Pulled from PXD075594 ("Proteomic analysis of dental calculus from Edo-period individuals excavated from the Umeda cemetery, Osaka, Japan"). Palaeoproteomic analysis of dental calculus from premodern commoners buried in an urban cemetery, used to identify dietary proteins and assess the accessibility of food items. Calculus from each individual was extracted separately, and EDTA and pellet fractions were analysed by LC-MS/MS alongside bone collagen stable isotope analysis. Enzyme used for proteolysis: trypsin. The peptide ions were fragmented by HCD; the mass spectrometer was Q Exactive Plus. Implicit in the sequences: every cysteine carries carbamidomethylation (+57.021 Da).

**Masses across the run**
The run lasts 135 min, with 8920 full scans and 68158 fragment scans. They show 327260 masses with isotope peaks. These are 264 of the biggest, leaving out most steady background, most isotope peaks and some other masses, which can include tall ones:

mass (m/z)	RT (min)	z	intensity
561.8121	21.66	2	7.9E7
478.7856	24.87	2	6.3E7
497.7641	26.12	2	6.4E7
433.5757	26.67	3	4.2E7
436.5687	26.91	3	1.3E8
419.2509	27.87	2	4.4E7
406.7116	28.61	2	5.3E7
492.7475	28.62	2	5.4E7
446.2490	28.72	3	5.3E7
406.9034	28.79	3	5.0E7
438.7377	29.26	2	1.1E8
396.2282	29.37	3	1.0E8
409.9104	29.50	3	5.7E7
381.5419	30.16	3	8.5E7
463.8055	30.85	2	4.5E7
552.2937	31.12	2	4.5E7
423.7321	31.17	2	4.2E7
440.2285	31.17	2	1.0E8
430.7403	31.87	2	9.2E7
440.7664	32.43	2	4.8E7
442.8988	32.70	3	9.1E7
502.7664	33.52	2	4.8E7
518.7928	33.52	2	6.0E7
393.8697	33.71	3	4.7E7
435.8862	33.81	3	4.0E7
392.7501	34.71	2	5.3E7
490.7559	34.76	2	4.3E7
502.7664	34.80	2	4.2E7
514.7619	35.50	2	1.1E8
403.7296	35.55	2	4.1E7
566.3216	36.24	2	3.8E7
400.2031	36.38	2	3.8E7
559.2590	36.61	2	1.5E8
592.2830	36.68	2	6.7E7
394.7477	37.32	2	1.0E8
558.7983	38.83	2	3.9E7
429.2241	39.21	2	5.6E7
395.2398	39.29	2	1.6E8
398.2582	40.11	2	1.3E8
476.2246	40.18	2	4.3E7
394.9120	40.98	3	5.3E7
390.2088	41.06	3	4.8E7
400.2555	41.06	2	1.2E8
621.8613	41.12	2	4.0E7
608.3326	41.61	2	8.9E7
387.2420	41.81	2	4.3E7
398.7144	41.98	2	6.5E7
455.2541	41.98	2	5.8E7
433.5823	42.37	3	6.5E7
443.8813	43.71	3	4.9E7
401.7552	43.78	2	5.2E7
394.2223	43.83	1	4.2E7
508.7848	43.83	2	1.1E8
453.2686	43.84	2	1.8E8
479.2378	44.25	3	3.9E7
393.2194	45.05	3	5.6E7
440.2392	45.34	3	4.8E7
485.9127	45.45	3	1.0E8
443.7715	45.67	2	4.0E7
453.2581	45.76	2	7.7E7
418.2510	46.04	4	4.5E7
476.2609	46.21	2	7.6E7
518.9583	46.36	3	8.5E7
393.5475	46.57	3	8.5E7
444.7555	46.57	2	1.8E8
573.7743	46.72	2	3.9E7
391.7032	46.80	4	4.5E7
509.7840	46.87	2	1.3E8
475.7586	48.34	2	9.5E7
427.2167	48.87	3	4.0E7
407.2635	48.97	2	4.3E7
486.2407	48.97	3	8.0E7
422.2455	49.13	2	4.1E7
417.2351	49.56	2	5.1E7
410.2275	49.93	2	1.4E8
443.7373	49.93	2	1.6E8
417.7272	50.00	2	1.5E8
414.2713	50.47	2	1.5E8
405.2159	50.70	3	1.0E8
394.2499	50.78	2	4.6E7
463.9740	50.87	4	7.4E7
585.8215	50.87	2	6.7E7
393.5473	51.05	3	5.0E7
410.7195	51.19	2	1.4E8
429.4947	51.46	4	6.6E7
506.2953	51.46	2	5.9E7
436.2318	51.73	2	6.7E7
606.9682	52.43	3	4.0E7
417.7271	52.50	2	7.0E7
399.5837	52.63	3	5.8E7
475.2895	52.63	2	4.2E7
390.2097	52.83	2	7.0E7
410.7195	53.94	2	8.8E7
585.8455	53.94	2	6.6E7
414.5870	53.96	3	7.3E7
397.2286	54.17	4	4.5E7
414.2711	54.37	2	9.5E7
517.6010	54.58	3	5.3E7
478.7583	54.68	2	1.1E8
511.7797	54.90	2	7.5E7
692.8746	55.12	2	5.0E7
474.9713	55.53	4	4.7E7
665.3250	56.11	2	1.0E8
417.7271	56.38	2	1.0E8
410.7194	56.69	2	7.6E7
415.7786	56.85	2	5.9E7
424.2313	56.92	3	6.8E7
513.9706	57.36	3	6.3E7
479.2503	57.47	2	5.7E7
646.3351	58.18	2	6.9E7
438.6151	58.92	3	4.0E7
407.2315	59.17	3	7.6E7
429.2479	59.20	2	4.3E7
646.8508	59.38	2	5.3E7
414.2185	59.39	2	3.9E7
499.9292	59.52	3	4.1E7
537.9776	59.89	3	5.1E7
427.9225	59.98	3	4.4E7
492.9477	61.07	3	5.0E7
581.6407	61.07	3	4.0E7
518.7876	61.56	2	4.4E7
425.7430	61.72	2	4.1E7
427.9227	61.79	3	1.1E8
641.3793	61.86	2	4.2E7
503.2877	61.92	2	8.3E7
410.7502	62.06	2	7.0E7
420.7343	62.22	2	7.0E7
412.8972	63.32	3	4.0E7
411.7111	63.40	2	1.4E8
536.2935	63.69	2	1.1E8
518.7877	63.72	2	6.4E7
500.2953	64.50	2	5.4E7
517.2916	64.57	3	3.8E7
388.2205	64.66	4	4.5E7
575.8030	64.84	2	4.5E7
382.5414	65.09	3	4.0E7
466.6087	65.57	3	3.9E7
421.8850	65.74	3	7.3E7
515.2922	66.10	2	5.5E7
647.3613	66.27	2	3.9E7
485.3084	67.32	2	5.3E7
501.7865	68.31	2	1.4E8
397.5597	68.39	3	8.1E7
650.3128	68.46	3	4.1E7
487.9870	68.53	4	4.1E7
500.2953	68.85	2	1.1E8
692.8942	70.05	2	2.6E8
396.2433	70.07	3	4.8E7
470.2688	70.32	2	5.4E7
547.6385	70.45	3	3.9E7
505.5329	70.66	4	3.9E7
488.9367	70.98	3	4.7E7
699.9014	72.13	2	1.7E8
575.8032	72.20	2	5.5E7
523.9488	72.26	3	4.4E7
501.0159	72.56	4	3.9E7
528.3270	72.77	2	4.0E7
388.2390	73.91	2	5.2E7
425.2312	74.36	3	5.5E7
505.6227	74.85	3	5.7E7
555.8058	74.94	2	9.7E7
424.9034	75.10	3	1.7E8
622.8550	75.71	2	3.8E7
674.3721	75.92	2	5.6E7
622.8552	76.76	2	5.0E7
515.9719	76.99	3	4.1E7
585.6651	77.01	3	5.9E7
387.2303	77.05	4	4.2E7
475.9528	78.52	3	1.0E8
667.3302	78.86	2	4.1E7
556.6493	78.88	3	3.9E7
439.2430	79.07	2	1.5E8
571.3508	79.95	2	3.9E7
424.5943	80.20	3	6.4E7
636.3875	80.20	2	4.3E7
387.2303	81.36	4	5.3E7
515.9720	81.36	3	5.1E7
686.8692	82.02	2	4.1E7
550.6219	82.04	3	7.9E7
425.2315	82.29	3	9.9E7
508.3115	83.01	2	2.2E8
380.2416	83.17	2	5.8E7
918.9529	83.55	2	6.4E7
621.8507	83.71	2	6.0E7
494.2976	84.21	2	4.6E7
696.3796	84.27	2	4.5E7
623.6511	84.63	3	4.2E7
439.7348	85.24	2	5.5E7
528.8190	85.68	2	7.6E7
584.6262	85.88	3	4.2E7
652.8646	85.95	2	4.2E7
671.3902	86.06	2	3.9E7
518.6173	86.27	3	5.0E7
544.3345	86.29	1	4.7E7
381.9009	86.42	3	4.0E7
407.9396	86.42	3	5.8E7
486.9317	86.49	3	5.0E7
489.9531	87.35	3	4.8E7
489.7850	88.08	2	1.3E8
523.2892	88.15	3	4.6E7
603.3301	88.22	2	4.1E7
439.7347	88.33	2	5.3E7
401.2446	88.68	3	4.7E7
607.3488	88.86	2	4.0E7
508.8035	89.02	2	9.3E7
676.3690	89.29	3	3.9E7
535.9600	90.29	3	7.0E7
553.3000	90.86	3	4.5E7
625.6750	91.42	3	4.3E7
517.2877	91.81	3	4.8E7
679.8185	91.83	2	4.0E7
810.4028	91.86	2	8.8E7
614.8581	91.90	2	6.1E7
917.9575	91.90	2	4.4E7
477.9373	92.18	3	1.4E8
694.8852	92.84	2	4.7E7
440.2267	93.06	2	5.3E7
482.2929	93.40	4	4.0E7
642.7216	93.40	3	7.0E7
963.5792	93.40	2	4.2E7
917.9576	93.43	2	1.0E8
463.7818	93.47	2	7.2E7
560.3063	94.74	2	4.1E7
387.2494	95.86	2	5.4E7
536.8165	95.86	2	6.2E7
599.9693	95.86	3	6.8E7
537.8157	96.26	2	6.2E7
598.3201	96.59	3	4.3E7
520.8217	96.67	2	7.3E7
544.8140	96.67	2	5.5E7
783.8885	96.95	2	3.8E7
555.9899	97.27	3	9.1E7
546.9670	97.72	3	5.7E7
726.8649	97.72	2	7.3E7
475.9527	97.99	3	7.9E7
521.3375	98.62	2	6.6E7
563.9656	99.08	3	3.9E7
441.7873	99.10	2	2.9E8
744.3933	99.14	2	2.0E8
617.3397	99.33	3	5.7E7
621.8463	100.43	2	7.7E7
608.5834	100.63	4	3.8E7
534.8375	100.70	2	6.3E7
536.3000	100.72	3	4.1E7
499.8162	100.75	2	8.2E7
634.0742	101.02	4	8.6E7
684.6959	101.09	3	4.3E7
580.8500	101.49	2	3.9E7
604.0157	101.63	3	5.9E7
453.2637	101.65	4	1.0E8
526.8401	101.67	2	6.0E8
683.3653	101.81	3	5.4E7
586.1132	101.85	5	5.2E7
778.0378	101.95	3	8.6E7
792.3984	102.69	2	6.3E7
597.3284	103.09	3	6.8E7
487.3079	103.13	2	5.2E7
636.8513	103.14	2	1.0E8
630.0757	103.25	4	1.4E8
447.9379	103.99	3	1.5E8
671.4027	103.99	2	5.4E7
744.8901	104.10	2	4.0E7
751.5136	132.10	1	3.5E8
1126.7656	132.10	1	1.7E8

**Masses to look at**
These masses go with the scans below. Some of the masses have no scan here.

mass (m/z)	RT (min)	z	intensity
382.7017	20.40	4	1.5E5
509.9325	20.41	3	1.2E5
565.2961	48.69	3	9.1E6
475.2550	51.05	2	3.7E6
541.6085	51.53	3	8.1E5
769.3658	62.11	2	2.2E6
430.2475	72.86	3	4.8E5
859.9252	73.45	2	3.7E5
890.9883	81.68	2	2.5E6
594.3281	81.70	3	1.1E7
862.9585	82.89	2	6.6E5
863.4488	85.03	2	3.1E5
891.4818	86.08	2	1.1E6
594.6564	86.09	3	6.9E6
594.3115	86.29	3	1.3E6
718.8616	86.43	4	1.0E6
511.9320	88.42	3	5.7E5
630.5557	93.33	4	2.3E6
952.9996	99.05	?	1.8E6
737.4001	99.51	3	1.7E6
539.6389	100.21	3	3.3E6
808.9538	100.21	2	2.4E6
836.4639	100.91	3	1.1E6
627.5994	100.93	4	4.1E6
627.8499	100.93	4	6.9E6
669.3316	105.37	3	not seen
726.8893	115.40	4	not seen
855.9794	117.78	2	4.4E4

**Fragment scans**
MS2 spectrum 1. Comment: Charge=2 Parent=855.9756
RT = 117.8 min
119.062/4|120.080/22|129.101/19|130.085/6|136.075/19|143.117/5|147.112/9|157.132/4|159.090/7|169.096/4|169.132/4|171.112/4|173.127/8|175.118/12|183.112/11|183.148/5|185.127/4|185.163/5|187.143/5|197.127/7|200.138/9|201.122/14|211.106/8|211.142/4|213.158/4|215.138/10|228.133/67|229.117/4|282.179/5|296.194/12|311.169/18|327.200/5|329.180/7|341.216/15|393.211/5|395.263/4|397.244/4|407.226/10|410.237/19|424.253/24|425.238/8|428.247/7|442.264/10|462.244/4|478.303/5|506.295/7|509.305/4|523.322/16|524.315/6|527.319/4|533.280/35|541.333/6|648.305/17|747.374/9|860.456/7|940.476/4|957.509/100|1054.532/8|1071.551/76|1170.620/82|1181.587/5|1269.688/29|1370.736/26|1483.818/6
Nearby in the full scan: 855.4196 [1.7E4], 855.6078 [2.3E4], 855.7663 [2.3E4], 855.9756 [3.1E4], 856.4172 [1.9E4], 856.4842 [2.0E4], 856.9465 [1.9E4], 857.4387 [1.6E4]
Best match: LNLTVVNPLVDATWR
How sure: probable, 90%
Labelled peaks:
159.09 → imm(W)
173.13 → internal-TV-CO
175.12 → y1
183.11 → internal-TV-H2O
183.15 → internal-PL-CO
185.16 → internal-LV-CO
187.14 → internal-LT-CO
197.13 → internal-LT-H2O
200.14 → a2
201.12 → internal-TV
211.11 → b2-NH3
211.14 → internal-PL
213.16 → internal-LV
215.14 → internal-LT
228.13 → b2
311.17 → internal-VNP
329.18 → internal-NLT
341.22 → b3
410.24 → internal-VVNP
424.25 → b4-H2O
425.24 → b4-NH3
428.25 → internal-NLTV
442.26 → b4
462.24 → y3
523.32 → b5-H2O
533.28 → y4
541.33 → b5
648.31 → y5
747.37 → y6
860.46 → y7
940.48 → y8-NH3
957.51 → y8
1054.53 → y9-NH3
1071.55 → y9
1170.62 → y10
1269.69 → y11
1370.74 → y12
1483.82 → y13

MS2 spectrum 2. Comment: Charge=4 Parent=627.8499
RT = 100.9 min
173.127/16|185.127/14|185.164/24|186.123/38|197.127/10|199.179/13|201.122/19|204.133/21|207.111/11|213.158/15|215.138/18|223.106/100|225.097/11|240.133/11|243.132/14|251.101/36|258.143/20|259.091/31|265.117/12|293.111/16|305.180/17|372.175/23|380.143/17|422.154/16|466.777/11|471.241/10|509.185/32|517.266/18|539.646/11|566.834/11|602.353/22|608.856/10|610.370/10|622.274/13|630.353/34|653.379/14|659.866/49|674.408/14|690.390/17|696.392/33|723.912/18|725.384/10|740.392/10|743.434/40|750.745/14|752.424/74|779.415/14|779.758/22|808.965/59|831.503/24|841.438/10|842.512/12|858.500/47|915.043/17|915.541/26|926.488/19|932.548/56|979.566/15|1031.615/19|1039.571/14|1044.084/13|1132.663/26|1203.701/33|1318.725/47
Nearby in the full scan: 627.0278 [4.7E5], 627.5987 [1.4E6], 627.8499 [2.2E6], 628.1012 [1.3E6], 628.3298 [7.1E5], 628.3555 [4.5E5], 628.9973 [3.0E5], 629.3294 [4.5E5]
Best match: GLSYEEIVLGKDATVTSVRAITGK picked at isotope +1
How sure: secure, 99%
Labelled peaks:
185.13 → internal-AI
185.16 → internal-IV-CO
186.12 → y2-H2O
197.13 → internal-IT-H2O
201.12 → y4-NH3++
204.13 → y2
213.16 → internal-IV
215.14 → internal-IT
223.11 → internal-SY-CO
240.13 → b3-H2O
243.13 → internal-EI
251.10 → internal-SY
258.14 → b3
259.09 → internal-EE
265.12 → internal-YE-CO
293.11 → internal-YE
305.18 → y3
372.18 → internal-EEI
380.14 → internal-SYE
422.15 → internal-YEE
466.78 → y9++
471.24 → internal-EEIV
509.19 → internal-SYEE
539.65 → y16+++
566.83 → y11++
602.35 → y12++
653.38 → y19+++
659.87 → y13++
696.39 → y20+++
723.91 → y14++
750.75 → y21+++
752.42 → y15++
779.42 → b15-H2O++
779.76 → y22+++
808.97 → y16++
831.50 → y8
858.50 → y17++
915.04 → y18++
915.54 → y18++ isotope
932.55 → y9
979.57 → y19++
1031.62 → y10
1044.08 → y20++
1132.66 → y11
1203.70 → y12
1318.73 → y13

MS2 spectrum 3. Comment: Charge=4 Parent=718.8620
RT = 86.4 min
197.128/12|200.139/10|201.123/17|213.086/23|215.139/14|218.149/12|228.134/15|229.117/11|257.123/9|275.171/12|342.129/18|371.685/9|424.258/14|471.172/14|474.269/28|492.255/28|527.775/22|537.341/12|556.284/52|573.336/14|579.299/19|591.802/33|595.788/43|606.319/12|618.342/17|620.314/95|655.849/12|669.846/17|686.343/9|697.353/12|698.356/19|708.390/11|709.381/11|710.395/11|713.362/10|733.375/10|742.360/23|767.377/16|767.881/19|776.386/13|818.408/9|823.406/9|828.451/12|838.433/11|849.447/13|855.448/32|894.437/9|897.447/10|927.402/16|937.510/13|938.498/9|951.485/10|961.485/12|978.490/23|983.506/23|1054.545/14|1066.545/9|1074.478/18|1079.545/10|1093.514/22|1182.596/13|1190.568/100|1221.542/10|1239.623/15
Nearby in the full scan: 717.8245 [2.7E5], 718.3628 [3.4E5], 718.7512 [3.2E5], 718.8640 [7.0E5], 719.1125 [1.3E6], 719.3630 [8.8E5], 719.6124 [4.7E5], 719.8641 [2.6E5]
Best match: RGHEVYIQAGAGVGSSIPDEEFVAQGAK
How sure: secure, 99%
Labelled peaks:
200.14 → y2-H2O
201.12 → y2-NH3
213.09 → internal-PD
218.15 → y2
228.13 → internal-AGV
229.12 → internal-EV
257.12 → internal-QAG
275.17 → y3
342.13 → internal-PDE
371.69 → b6++
471.17 → internal-PDEE
474.27 → y5
492.26 → b8++
527.78 → b9++
556.28 → b10++
573.34 → y6
579.30 → b5
591.80 → b11++
595.79 → y11++
620.31 → b12++
669.85 → b13++
698.36 → b14++
742.36 → b6
767.38 → b22+++
767.88 → y15++
776.39 → b16-H2O++
849.45 → y8
855.45 → b7
978.49 → y9
983.51 → b8
1054.55 → b9
1093.51 → y10
1182.60 → b11
1190.57 → y11
1239.62 → b12

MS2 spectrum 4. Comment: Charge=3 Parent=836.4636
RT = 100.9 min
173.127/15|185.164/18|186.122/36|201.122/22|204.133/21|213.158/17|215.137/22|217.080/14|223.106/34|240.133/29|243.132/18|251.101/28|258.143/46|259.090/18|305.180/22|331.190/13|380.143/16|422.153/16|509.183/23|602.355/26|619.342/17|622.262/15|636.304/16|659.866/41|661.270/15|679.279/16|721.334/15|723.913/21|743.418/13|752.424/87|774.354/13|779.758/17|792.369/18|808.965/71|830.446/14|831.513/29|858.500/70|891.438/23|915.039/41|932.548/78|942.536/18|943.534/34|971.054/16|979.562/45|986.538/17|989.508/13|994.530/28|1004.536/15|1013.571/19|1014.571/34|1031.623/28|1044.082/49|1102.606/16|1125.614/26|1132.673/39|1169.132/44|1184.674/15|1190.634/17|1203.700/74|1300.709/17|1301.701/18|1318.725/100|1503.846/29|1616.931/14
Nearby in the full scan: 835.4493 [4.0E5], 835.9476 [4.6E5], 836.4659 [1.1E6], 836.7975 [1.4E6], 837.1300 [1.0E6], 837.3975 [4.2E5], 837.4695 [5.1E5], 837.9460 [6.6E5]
Best match: GLSYEEIVLGKDATVTSVRAITGK
How sure: secure, 99%
Labelled peaks:
185.16 → internal-IV-CO
186.12 → y2-H2O
201.12 → y4-NH3++
204.13 → y2
213.16 → internal-IV
215.14 → internal-IT
223.11 → internal-SY-CO
240.13 → b3-H2O
243.13 → internal-EI
251.10 → internal-SY
258.14 → b3
259.09 → internal-EE
305.18 → y3
380.14 → internal-SYE
422.15 → internal-YEE
509.18 → internal-SYEE
602.36 → y12++
659.87 → y13++
723.91 → y14++
743.42 → y15-H2O++
752.42 → y15++
774.35 → b7-H2O
779.76 → y22+++
792.37 → b7
808.97 → y16++
830.45 → precursor-H2O+++
858.50 → y17++
891.44 → b8
915.04 → y18++
932.55 → y9
971.05 → y19-NH3++
979.56 → y19++
1031.62 → y10
1044.08 → y20++
1125.61 → y21++
1132.67 → y11
1169.13 → y22++
1203.70 → y12
1300.71 → y13-H2O
1301.70 → y13-NH3
1318.73 → y13
1503.85 → y15
1616.93 → y16

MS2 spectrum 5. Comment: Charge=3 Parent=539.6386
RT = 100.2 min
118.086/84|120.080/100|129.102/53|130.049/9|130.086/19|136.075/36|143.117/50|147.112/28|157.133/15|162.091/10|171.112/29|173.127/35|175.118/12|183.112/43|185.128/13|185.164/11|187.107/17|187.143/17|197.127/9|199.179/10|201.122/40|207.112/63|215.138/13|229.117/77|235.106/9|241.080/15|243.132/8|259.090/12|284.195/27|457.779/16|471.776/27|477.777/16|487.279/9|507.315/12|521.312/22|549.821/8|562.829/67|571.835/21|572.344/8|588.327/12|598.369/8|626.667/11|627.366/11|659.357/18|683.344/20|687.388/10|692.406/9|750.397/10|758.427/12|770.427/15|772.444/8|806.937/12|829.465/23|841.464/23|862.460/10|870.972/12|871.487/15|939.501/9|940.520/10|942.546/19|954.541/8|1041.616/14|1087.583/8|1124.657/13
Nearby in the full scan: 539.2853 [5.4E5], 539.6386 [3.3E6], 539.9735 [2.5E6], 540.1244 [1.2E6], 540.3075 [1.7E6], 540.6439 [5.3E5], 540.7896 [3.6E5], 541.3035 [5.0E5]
Best match: GLIATVHHLVTVEEV
How sure: secure, 99%
Labelled peaks:
118.09 → y1
143.12 → a2
171.11 → b2
229.12 → y2-H2O
284.20 → b3
471.78 → b9++
487.28 → internal-VHHL
521.31 → b10++
562.83 → b11-H2O++
571.84 → b11++
692.41 → b7
770.43 → y7-H2O
829.47 → b8
942.55 → b9
1041.62 → b10
1124.66 → b11-H2O

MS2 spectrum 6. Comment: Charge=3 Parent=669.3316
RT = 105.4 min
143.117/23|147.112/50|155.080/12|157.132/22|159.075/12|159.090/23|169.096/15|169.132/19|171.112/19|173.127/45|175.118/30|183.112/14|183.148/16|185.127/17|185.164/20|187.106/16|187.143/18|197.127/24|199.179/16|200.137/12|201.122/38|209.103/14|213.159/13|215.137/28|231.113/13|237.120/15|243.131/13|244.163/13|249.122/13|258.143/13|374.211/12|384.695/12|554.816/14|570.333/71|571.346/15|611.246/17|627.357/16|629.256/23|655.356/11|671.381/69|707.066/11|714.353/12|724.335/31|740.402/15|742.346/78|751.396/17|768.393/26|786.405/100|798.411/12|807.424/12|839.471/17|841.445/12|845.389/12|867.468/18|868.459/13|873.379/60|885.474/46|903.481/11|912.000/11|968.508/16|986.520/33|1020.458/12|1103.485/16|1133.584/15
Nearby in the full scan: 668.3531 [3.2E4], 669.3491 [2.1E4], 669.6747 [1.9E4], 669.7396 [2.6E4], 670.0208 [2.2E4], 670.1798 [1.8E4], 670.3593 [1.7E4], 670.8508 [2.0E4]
Best match: HAGFDTLMFTVDTPVAGAR
How sure: secure, 99%
Labelled peaks:
143.12 → internal-VA-CO
169.13 → internal-PV-CO
171.11 → internal-VA
173.13 → internal-TV-CO
175.12 → y1
183.11 → internal-TV-H2O
187.14 → internal-TL-CO
197.13 → internal-PV
201.12 → internal-TV
209.10 → b2
215.14 → internal-TL
231.11 → internal-FT-H2O
249.12 → internal-FT
374.21 → y4
384.70 → y8-H2O++
570.33 → y6
611.25 → b6-H2O
629.26 → b6
671.38 → y7
714.35 → a7
724.34 → b7-H2O
742.35 → b7
768.39 → y8-H2O
786.41 → y8
845.39 → a8
867.47 → y9-H2O
868.46 → y9-NH3
873.38 → b8
885.47 → y9
968.51 → y10-H2O
986.52 → y10
1020.46 → b9
1103.49 → b10-H2O
1133.58 → y11

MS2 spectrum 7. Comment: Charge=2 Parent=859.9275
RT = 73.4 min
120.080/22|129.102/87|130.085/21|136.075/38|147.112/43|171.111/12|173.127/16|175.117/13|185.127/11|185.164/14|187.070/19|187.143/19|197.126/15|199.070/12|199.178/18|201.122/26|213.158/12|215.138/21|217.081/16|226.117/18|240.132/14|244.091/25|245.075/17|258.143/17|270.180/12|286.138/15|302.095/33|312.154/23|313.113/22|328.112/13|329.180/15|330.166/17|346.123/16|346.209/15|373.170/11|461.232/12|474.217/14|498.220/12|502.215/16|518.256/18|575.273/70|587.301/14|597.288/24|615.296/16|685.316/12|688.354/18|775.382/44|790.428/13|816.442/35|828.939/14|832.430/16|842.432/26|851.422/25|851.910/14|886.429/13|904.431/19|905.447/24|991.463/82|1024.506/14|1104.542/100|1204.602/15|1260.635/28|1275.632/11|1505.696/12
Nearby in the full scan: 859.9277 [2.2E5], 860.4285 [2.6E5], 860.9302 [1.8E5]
Best match: LTN[Deamidated]EGVLSESIGGDQAK
How sure: secure, 99%
Labelled peaks:
129.10 → y1-H2O
130.09 → y1-NH3
147.11 → y1
171.11 → internal-IG
185.16 → internal-VL-CO
187.07 → internal-EG
187.14 → a2
197.13 → b2-H2O
199.07 → internal-TN[Deamidated]-H2O
201.12 → y2-NH3
213.16 → internal-VL
215.14 → b2
217.08 → internal-TN[Deamidated]
240.13 → internal-SIG-H2O
244.09 → internal-DQ
245.08 → internal-N[Deamidated]E
258.14 → internal-SIG
270.18 → internal-GVL
286.14 → internal-EGV
302.10 → internal-N[Deamidated]EG
312.15 → b3-H2O
328.11 → internal-TN[Deamidated]E-H2O
329.18 → y3-NH3
330.17 → b3
346.12 → internal-TN[Deamidated]E
346.21 → y3
461.23 → y4
498.22 → b5-H2O
518.26 → y5
575.27 → y6
587.30 → a6
597.29 → b6-H2O
615.30 → b6
688.35 → y7
775.38 → y8
886.43 → y9-H2O
904.43 → y9
991.46 → y10
1104.54 → y11
1260.64 → y13

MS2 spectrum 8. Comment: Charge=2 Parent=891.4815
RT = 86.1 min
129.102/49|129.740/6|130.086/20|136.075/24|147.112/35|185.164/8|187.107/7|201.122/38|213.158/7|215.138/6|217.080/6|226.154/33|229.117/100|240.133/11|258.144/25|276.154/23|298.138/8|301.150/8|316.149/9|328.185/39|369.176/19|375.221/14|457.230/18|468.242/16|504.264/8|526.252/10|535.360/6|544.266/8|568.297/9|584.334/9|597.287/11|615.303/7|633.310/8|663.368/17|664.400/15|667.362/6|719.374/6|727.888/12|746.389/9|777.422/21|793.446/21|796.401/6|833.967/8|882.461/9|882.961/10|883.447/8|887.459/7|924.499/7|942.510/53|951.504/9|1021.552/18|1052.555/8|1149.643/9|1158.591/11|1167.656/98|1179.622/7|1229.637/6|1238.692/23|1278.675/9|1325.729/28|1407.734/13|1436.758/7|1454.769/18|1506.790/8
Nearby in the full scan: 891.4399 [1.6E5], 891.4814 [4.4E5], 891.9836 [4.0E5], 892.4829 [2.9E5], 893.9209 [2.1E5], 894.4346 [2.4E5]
Best match: DLVESAPKPVLEQ[Deamidated]VEK
How sure: secure, 99%
Labelled peaks:
129.10 → y1-H2O
130.09 → y1-NH3
147.11 → y1
185.16 → internal-LV-CO
201.12 → a2
213.16 → internal-LV
217.08 → internal-ES
226.15 → internal-PK
229.12 → b2
258.14 → y2-H2O
276.15 → y2
298.14 → internal-VES-H2O
316.15 → internal-VES
328.19 → b3
375.22 → y3
457.23 → b4
504.26 → y4
526.25 → b5-H2O
535.36 → internal-PKPVL
544.27 → b5
568.30 → internal-PVLEQ[Deamidated]
584.33 → y10++
597.29 → b6-H2O
615.30 → b6
633.31 → y5
663.37 → y12++
664.40 → internal-PKPVLE
667.36 → internal-PVLEQ[Deamidated]V
719.37 → y13-NH3++
727.89 → y13++
746.39 → y6
777.42 → y14++
833.97 → y15++
882.46 → precursor-H2O++
882.96 → precursor-NH3++
924.50 → y8-H2O
942.51 → y8
1149.64 → b11
1167.66 → y10
1238.69 → y11
1278.68 → b12
1325.73 → y12
1407.73 → b13
1436.76 → y13-H2O
1454.77 → y13
1506.79 → b14

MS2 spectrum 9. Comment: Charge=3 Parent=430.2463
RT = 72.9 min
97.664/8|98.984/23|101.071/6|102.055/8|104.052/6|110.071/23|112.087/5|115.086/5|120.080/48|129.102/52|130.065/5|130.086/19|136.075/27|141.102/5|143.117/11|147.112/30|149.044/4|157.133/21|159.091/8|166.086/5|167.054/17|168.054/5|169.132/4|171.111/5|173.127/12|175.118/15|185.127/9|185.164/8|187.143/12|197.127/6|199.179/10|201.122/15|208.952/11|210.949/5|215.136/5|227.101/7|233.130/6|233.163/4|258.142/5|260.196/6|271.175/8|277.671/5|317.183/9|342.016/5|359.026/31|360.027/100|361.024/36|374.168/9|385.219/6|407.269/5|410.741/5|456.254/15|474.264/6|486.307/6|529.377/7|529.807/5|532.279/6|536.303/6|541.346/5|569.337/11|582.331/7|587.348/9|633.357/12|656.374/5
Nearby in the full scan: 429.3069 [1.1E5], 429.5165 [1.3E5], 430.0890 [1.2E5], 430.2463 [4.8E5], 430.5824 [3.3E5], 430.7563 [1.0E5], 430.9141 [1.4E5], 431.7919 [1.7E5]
Best match: LRDALSPEFIK
How sure: secure, 99%
Labelled peaks:
102.06 → imm(E)
112.09 → imm(R-NH3)
120.08 → imm(F)
129.10 → y1-H2O
130.09 → y1-NH3
147.11 → y1
260.20 → y2
317.18 → y5++
374.17 → internal-PEF
385.22 → b3
407.27 → y3
456.25 → b4
536.30 → y4
541.35 → a5
569.34 → b5
633.36 → y5
656.37 → b6

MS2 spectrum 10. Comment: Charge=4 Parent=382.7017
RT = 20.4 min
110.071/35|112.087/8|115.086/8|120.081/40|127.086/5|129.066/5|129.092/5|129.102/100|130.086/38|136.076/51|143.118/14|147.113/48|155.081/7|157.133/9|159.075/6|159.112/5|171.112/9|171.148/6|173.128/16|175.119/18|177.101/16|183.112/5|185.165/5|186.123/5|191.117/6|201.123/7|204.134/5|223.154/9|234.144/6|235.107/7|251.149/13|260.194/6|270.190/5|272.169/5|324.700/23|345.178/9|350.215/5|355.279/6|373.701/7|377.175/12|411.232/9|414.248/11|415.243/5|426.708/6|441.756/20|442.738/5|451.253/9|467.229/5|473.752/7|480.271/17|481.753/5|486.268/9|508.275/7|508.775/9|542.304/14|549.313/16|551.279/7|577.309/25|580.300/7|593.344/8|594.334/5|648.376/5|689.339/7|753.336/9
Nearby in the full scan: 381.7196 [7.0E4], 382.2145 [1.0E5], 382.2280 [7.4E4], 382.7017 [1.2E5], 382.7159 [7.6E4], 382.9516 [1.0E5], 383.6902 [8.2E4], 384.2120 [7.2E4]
Best match: VRTGYVVSDKM[Oxidation]Q[Deamidated]K
How sure: probable, 95%
Labelled peaks:
112.09 → imm(R-NH3)
120.08 → b2-NH3++
129.10 → y1-H2O
130.09 → y1-NH3
136.08 → imm(Y)
147.11 → y1
345.18 → y6-CH4SO++
377.18 → y6++
414.25 → b4
426.71 → y7++
549.31 → a5
551.28 → y4
577.31 → b5
753.34 → y6

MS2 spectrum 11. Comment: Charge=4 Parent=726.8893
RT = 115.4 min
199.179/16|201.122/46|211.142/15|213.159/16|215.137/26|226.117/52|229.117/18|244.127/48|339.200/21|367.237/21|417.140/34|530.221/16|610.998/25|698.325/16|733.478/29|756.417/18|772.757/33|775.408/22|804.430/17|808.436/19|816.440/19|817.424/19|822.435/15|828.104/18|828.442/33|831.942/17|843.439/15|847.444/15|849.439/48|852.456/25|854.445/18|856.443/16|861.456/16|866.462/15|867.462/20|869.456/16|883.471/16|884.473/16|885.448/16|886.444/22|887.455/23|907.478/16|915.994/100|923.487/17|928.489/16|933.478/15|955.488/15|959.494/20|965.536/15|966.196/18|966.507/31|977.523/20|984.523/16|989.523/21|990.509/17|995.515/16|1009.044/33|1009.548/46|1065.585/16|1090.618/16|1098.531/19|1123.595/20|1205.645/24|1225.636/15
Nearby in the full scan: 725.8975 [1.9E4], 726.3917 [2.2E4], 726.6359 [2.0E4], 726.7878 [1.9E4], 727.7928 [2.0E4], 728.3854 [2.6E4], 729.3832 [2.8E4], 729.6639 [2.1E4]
Best match: GVSLP[Oxidation]GMDISVPALSEKDIEDLRFGLK picked at isotope +2
How sure: uncertain, 55%
Alternatives: GVSLPGM[Oxidation]DISVPALSEKDIEDLRFGLK picked at isotope +2 - outside chance, 35%
The peaks do not settle the modification site.
Labelled peaks (best match):
226.12 → b3-H2O
244.13 → b3
339.20 → b4-H2O
367.24 → y6++
417.14 → internal-P[Oxidation]GMD
530.22 → internal-P[Oxidation]GMDI
611.00 → y16+++
775.41 → y13++
849.44 → b17++
867.46 → y15++
907.48 → y16-NH3++
915.99 → y16++
965.54 → y17++
1009.04 → y18++
1009.55 → y18++ isotope
1065.59 → y19++
1090.62 → y9
1205.65 → y10

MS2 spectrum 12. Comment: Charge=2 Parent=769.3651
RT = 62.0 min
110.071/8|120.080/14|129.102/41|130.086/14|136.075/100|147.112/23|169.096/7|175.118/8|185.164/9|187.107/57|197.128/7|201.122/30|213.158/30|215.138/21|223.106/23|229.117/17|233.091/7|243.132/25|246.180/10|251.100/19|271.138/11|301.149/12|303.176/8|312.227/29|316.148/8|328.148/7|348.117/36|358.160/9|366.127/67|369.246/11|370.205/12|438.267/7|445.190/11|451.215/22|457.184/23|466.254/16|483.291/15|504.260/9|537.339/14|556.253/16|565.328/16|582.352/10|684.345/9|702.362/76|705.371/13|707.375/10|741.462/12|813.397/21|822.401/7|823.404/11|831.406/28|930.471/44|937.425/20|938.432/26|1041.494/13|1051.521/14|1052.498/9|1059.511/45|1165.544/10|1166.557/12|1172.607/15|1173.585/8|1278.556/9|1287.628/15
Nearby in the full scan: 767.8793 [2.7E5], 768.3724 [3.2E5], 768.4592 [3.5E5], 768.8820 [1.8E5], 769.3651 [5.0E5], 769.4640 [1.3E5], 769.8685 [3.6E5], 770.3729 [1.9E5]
Best match: YSDIEVEPTEEVK
How sure: secure, 99%
Labelled peaks:
129.10 → y1-H2O
130.09 → y1-NH3
136.08 → imm(Y)
147.11 → y1
201.12 → internal-DI-CO
223.11 → a2
229.12 → internal-DI
233.09 → b2-H2O
246.18 → y2
251.10 → b2
316.15 → internal-SDI
328.15 → internal-EPT
348.12 → b3-H2O
358.16 → internal-DIE
366.13 → b3
445.19 → internal-SDIE
504.26 → y4
684.35 → y6-H2O
702.36 → y6
813.40 → y7-H2O
831.41 → y7
930.47 → y8
1041.49 → y9-H2O
1059.51 → y9
1172.61 → y10
1287.63 → y11
Probably mixed in: IEQNLDDAAVYAGR, 2+, precursor 767.88. Ions: y1 175.12, b2 243.13, y3 303.18, y7 707.38, y8 822.40, y9 937.43

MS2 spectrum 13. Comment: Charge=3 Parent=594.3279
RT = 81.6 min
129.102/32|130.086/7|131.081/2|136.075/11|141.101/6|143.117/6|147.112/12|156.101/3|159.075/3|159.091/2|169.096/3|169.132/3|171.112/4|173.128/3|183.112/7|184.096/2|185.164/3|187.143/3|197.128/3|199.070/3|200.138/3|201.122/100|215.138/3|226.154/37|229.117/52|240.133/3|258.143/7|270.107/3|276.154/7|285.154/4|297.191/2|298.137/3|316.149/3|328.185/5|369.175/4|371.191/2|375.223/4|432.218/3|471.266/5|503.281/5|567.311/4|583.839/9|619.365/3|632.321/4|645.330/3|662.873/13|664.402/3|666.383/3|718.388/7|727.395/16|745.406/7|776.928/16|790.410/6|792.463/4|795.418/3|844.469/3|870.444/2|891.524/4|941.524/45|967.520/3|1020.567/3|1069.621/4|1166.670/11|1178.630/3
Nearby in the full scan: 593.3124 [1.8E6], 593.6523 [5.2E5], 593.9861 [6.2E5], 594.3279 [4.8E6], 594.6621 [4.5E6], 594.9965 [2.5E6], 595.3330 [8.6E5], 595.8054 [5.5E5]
Relative to scan 8, the neutral mass is about 0.99 Da lighter. Shared peaks include scan 8's b2, b3, y1, y2 and y3. Moved by the same mass: that scan's y4 to 503.28, y5 to 632.32, y6 to 745.41, y8 to 941.52, y10 to 1166.67.
Best match: DLVESAPKPVLEQVEK
How sure: secure, 99%
Labelled peaks:
129.10 → y1-H2O
130.09 → y1-NH3
131.08 → internal-SA-CO
141.10 → internal-AP-CO
147.11 → y1
159.08 → internal-SA
169.10 → internal-AP
169.13 → internal-PV-CO
197.13 → internal-PV
201.12 → a2
226.15 → internal-PK
229.12 → b2
258.14 → y2-H2O
276.15 → y2
297.19 → internal-APK
298.14 → internal-VES-H2O
316.15 → internal-VES
328.19 → b3
371.19 → internal-LEQ
375.22 → y3
471.27 → y8++
503.28 → y4
567.31 → internal-PVLEQ
583.84 → y10++
632.32 → y5
662.87 → y12++
664.40 → internal-PKPVLE
666.38 → internal-PVLEQV
718.39 → y13-H2O++
727.40 → y13++
745.41 → y6
776.93 → y14++
844.47 → y7
941.52 → y8
1069.62 → y9
1166.67 → y10

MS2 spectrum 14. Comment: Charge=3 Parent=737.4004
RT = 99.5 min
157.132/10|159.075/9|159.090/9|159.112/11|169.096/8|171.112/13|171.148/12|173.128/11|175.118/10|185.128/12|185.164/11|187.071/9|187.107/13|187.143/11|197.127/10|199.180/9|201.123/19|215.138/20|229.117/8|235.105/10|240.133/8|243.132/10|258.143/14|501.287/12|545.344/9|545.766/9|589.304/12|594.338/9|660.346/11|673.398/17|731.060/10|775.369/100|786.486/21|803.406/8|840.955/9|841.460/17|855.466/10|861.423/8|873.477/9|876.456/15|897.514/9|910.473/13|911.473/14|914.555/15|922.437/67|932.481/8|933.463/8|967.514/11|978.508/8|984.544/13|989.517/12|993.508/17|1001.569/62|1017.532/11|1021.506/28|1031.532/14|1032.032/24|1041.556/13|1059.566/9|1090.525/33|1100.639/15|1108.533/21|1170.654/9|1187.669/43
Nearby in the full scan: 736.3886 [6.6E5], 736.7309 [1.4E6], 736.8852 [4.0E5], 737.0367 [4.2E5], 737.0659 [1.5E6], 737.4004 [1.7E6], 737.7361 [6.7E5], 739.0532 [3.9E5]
Best match: RVGFEADFVSVSQLQRLEK picked at isotope +2
How sure: secure, 99%
Labelled peaks:
159.08 → internal-AD-CO
159.11 → internal-VS-CO
169.10 → internal-VS-H2O
187.07 → internal-AD
187.11 → internal-VS
215.14 → internal-LE-CO
243.13 → internal-LE
258.14 → y2-H2O
501.29 → y8++
545.34 → y4
545.77 → b10-H2O++
589.30 → b5
594.34 → y10++
660.35 → b6
673.40 → y5
731.06 → precursor-NH3+++
775.37 → b7
786.49 → y6
897.51 → y7-NH3
910.47 → b16++
922.44 → b8
984.54 → y8-NH3
993.51 → a9
1001.57 → y8
1017.53 → y18-H2O++
1021.51 → b9
1031.53 → b18++
1032.03 → b18++ isotope
1090.53 → b10-H2O
1100.64 → y9
1108.53 → b10
1170.65 → y10-NH3
1187.67 → y10

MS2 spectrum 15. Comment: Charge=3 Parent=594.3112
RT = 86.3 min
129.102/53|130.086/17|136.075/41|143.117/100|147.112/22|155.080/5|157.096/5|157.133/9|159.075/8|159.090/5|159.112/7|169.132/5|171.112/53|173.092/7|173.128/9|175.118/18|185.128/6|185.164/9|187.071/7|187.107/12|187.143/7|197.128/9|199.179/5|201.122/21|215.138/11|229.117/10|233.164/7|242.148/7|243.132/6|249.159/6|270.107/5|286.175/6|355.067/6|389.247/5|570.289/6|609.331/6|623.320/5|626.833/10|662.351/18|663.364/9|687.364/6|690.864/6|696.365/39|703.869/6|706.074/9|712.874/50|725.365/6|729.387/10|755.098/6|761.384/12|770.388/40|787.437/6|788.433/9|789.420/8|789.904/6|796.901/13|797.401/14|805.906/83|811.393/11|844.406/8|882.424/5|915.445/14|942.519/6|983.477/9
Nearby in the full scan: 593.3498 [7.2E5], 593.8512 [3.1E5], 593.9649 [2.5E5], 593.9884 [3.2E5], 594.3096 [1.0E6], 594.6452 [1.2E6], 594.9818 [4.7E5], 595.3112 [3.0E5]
Best match: GLADTALRTADSGYLTR
How sure: secure, 99%
Labelled peaks:
136.08 → imm(Y)
143.12 → a2
155.08 → internal-TA-H2O
157.13 → internal-LA-CO
159.08 → internal-AD-CO
171.11 → b2
173.09 → internal-TA
175.12 → y1
185.13 → internal-LA
187.07 → internal-AD
187.14 → internal-LT-CO
197.13 → internal-LT-H2O
215.14 → internal-LT
242.15 → b3
286.18 → internal-TAL
389.25 → y3
570.29 → y10++
609.33 → y5
626.83 → y11++
662.35 → y12++
696.37 → y6
703.87 → y13-H2O++
712.87 → y13++
761.38 → y14-H2O++
770.39 → y14++
796.90 → y15-H2O++
797.40 → y15-NH3++
805.91 → y15++
811.39 → y7
882.42 → y8
983.48 → y9

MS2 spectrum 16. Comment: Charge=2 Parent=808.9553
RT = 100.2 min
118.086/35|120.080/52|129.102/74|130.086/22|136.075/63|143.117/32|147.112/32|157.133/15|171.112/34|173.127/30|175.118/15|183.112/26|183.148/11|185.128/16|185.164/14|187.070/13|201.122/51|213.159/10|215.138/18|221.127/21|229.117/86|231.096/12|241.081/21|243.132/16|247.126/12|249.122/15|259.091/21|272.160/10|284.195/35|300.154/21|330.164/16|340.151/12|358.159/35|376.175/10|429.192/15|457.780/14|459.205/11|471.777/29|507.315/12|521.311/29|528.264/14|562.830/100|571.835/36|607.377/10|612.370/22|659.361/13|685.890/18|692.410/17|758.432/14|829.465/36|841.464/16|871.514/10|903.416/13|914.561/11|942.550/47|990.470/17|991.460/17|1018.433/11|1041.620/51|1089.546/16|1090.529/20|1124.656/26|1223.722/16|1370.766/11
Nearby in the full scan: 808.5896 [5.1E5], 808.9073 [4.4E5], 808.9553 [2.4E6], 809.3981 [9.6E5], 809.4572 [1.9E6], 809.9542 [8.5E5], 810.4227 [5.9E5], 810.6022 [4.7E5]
Same neutral mass as scan 5, at another charge and at about the same time. The peaks in common include that scan's b7, b8, b9, b9++, b10, b10++, b11++ and y1.
Best match: GLIATVHHLVTVEEV
How sure: secure, 99%
Labelled peaks:
118.09 → y1
143.12 → a2
157.13 → internal-IA-CO
171.11 → b2
173.13 → internal-TV-CO
183.11 → internal-TV-H2O
185.13 → internal-IA
185.16 → internal-LV-CO
201.12 → internal-TV
213.16 → internal-LV
229.12 → y2-H2O
231.10 → internal-EE-CO
241.08 → internal-EE-H2O
247.13 → y2
259.09 → internal-EE
272.16 → internal-ATV
284.20 → b3
330.16 → internal-TVE
358.16 → y3-H2O
376.18 → y3
459.21 → internal-TVEE
471.78 → b9++
521.31 → b10++
562.83 → b11-H2O++
571.84 → b11++
612.37 → b12-H2O++
685.89 → b13++
692.41 → b7
829.47 → b8
942.55 → b9
1041.62 → b10
1124.66 → b11-H2O
1223.72 → b12-H2O
1370.77 → b13

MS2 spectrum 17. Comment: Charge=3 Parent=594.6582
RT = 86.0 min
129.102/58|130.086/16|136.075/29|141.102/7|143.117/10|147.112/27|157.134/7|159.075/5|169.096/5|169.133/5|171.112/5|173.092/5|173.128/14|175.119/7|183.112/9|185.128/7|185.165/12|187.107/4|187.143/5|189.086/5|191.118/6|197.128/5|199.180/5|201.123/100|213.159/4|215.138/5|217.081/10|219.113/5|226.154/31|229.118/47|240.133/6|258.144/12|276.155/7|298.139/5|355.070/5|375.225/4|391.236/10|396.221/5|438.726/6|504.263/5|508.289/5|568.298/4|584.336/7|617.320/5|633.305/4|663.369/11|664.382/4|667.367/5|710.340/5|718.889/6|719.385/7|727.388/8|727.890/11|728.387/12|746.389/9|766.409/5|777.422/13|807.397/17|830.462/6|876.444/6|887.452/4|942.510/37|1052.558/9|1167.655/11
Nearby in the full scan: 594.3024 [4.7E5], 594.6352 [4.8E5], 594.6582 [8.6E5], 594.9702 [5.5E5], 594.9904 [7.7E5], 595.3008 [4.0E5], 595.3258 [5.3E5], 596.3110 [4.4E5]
Same neutral mass as scan 8, at another charge and at about the same time. Recurring here: scan 8's y5, y6, y8, y10, y10++, y12++, y13++ and y14++.
Best match: DLVESAPKPVLEQ[Deamidated]VEK
How sure: secure, 99%
Labelled peaks:
129.10 → y1-H2O
130.09 → y1-NH3
141.10 → internal-AP-CO
147.11 → y1
159.08 → internal-SA
169.10 → internal-AP
169.13 → internal-PV-CO
185.17 → internal-LV-CO
189.09 → internal-ES-CO
197.13 → internal-PV
201.12 → a2
213.16 → internal-LV
217.08 → internal-ES
226.15 → internal-PK
229.12 → b2
258.14 → y2-H2O
276.16 → y2
375.23 → y3
504.26 → y4
568.30 → internal-PVLEQ[Deamidated]
584.34 → y10++
633.31 → y5
663.37 → y12++
667.37 → internal-PVLEQ[Deamidated]V
718.89 → y13-H2O++
719.39 → y13-NH3++
727.89 → y13++
728.39 → y6-H2O
746.39 → y6
777.42 → y14++
942.51 → y8
1167.66 → y10

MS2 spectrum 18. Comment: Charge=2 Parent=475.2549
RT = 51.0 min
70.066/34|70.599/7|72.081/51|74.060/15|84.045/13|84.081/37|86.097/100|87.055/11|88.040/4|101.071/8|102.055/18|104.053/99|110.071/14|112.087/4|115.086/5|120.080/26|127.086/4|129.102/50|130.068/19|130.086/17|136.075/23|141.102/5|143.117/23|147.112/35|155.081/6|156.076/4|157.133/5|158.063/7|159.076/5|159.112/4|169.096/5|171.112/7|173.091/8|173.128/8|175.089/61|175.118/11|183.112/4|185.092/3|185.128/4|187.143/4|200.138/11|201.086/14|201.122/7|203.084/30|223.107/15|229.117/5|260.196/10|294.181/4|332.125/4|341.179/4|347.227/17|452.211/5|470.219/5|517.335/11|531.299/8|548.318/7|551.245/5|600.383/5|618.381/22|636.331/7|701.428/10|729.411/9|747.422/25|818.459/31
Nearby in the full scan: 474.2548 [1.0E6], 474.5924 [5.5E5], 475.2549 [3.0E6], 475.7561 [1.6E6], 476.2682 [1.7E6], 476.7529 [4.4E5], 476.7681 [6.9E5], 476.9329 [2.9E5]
Best match: MAETGLSLK
How sure: secure, 99%
Labelled peaks:
74.06 → imm(T)
84.05 → imm(E-H2O)
84.08 → imm(K-NH3)
86.10 → imm(L/I)
102.06 → imm(E)
104.05 → imm(M)
129.10 → y1-H2O
130.09 → y1-NH3
143.12 → internal-GL-CO
147.11 → y1
159.08 → internal-TG
171.11 → internal-GL
173.09 → internal-AE-CO
173.13 → internal-LS-CO
175.09 → a2
183.11 → internal-LS-H2O
201.09 → internal-AE
201.12 → internal-LS
203.08 → b2
260.20 → y2
332.13 → b3
347.23 → y3
517.34 → y5
618.38 → y6
729.41 → y7-H2O
747.42 → y7
818.46 → y8

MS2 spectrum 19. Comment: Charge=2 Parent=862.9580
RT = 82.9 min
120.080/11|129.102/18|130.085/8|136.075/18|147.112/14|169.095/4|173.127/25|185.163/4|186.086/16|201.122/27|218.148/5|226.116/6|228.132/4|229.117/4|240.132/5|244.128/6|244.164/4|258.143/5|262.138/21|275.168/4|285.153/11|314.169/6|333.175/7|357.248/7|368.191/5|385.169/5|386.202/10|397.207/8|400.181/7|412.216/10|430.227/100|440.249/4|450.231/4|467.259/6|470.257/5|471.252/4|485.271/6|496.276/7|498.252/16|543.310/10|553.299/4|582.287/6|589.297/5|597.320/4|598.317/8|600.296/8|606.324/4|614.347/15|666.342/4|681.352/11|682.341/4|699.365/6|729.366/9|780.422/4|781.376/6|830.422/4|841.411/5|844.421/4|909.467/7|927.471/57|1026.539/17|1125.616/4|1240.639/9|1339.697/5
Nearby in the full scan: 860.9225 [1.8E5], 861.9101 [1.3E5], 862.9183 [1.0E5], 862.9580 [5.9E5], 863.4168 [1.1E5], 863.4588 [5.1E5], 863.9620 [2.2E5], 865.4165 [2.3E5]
Best match: TVGQVDVVPTDAIPADK
How sure: secure, 99%
Labelled peaks:
129.10 → y1-H2O
130.09 → y1-NH3
147.11 → y1
169.10 → internal-PA
173.13 → a2
186.09 → internal-GQ
201.12 → b2
228.13 → internal-QV
240.13 → b3-H2O
244.13 → y2-H2O
258.14 → b3
262.14 → y2
285.15 → internal-VGQ
314.17 → internal-VDV
333.18 → y3
368.19 → b4-H2O
385.17 → internal-PTDA
386.20 → b4
397.21 → internal-DAIP
400.18 → internal-GQVD
412.22 → y4-H2O
430.23 → y4
467.26 → b5-H2O
485.27 → b5
498.25 → internal-PTDAI
543.31 → y5
582.29 → b6-H2O
597.32 → y6-NH3
600.30 → b6
614.35 → y6
681.35 → b7-H2O
682.34 → b7-NH3
699.37 → b7
729.37 → y7
780.42 → b8-H2O
830.42 → y8
909.47 → y9-H2O
927.47 → y9
1026.54 → y10
1125.62 → y11
1240.64 → y12
1339.70 → y13

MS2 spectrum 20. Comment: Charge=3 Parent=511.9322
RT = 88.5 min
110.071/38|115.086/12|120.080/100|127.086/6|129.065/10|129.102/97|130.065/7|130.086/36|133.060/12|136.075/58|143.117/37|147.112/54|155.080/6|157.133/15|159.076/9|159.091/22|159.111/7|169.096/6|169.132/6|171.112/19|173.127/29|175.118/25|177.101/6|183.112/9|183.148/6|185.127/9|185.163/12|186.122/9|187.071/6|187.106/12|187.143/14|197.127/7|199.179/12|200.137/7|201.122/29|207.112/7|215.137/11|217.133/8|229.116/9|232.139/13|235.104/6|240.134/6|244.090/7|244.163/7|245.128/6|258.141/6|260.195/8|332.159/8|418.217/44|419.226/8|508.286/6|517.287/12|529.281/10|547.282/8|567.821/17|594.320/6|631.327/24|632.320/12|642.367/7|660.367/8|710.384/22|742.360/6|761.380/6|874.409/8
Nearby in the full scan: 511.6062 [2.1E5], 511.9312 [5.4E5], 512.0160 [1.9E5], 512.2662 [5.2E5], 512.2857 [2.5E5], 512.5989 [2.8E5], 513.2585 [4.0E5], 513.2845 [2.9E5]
Best match: KSPFSIDQNVWGR
How sure: secure, 99%
Labelled peaks:
120.08 → imm(F)
159.09 → imm(W)
175.12 → y1
232.14 → y2
332.16 → internal-SPF
418.22 → y3
517.29 → y4
547.28 → b5
631.33 → y5
660.37 → b6
742.36 → y6-NH3
874.41 → y7

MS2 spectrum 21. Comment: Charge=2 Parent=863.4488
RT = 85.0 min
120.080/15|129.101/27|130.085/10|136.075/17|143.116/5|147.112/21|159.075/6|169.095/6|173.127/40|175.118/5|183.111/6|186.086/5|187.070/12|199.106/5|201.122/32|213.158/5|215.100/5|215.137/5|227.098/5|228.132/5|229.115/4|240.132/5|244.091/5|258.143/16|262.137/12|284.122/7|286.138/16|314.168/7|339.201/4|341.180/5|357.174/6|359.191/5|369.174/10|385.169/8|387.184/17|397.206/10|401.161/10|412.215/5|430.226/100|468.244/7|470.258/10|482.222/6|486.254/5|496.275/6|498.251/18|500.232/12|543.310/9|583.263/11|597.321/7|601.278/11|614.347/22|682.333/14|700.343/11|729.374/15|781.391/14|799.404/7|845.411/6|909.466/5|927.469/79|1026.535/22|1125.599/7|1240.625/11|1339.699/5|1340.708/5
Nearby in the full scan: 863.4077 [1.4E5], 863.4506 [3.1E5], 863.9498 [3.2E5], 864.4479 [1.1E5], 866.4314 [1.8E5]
Compared with scan 19, this peptide measures about 0.98 Da heavier. The peaks in common include that scan's y5, y6, y7, y9, y10, y11, y12 and y13. Moved by the same mass: scan 19's b4 to 387.18, b5 to 486.25, b6 to 601.28, b7 to 700.34.
Best match: TVGQ[Deamidated]VDVVPTDAIPADK
How sure: secure, 99%
Labelled peaks:
129.10 → y1-H2O
130.09 → y1-NH3
147.11 → y1
159.08 → internal-GQ[Deamidated]-CO
169.10 → internal-PA
173.13 → a2
183.11 → b2-H2O
187.07 → internal-GQ[Deamidated]
199.11 → internal-PT
201.12 → b2
215.10 → internal-VD
229.12 → internal-Q[Deamidated]V
240.13 → b3-H2O
258.14 → b3
262.14 → y2
284.12 → internal-PAD
286.14 → internal-VGQ[Deamidated]
314.17 → internal-VDV
359.19 → a4
369.17 → b4-H2O
385.17 → internal-PTDA
387.18 → b4
397.21 → internal-DAIP
401.16 → internal-GQ[Deamidated]VD
412.22 → y4-H2O
430.23 → y4
468.24 → b5-H2O
486.25 → b5
498.25 → internal-PTDAI
543.31 → y5
583.26 → b6-H2O
597.32 → y6-NH3
601.28 → b6
614.35 → y6
682.33 → b7-H2O
700.34 → b7
729.37 → y7
799.40 → b8
909.47 → y9-H2O
927.47 → y9
1026.54 → y10
1125.60 → y11
1240.63 → y12
1339.70 → y13
1340.71 → y13 isotope

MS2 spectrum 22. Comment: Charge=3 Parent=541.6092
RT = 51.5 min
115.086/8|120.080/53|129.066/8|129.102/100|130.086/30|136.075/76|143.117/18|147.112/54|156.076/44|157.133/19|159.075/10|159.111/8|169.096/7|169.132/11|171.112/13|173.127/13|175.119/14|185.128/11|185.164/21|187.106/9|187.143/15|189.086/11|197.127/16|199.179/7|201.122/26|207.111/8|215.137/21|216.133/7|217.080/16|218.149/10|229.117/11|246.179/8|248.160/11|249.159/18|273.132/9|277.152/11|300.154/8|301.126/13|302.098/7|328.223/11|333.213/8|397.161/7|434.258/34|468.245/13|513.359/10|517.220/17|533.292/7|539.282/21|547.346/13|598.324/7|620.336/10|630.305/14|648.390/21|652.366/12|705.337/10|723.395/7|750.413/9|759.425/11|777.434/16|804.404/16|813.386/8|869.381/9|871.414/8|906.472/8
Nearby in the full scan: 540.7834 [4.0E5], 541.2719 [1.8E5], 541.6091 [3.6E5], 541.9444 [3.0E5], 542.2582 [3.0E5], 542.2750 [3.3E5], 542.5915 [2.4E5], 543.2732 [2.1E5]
Best match: SKGEDISEETITSVK
How sure: secure, 99%
Labelled peaks:
129.10 → y1-H2O
130.09 → y1-NH3
147.11 → y1
216.13 → b2
246.18 → y2
302.10 → internal-GED
333.21 → y3
434.26 → y4
517.22 → b5
547.35 → y5
630.31 → b6
648.39 → y6
759.43 → y7-H2O
777.43 → y7
906.47 → y8

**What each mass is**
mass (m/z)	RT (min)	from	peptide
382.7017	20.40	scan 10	VRTGYVVSDKM[Oxidation]Q[Deamidated]K
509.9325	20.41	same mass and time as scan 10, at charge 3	VRTGYVVSDKM[Oxidation]Q[Deamidated]K
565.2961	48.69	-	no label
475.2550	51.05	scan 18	MAETGLSLK
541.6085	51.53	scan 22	SKGEDISEETITSVK
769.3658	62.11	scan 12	YSDIEVEPTEEVK
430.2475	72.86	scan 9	LRDALSPEFIK
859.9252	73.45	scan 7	LTN[Deamidated]EGVLSESIGGDQAK
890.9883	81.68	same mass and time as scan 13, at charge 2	DLVESAPKPVLEQVEK
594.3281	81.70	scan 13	DLVESAPKPVLEQVEK
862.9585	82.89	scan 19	TVGQVDVVPTDAIPADK
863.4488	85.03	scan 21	TVGQ[Deamidated]VDVVPTDAIPADK
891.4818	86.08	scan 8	DLVESAPKPVLEQ[Deamidated]VEK
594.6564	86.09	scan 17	DLVESAPKPVLEQ[Deamidated]VEK
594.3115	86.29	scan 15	GLADTALRTADSGYLTR
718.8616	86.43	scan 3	RGHEVYIQAGAGVGSSIPDEEFVAQGAK
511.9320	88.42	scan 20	KSPFSIDQNVWGR
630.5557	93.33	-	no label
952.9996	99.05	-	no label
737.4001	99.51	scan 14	RVGFEADFVSVSQLQRLEK picked at isotope +2
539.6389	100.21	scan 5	GLIATVHHLVTVEEV
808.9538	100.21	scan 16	GLIATVHHLVTVEEV
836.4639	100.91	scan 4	GLSYEEIVLGKDATVTSVRAITGK
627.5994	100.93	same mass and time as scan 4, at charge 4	GLSYEEIVLGKDATVTSVRAITGK
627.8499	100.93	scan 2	GLSYEEIVLGKDATVTSVRAITGK picked at isotope +1
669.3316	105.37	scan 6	HAGFDTLMFTVDTPVAGAR
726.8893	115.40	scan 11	GVSLP[Oxidation]GMDISVPALSEKDIEDLRFGLK picked at isotope +2 (site uncertain)
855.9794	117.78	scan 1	LNLTVVNPLVDATWR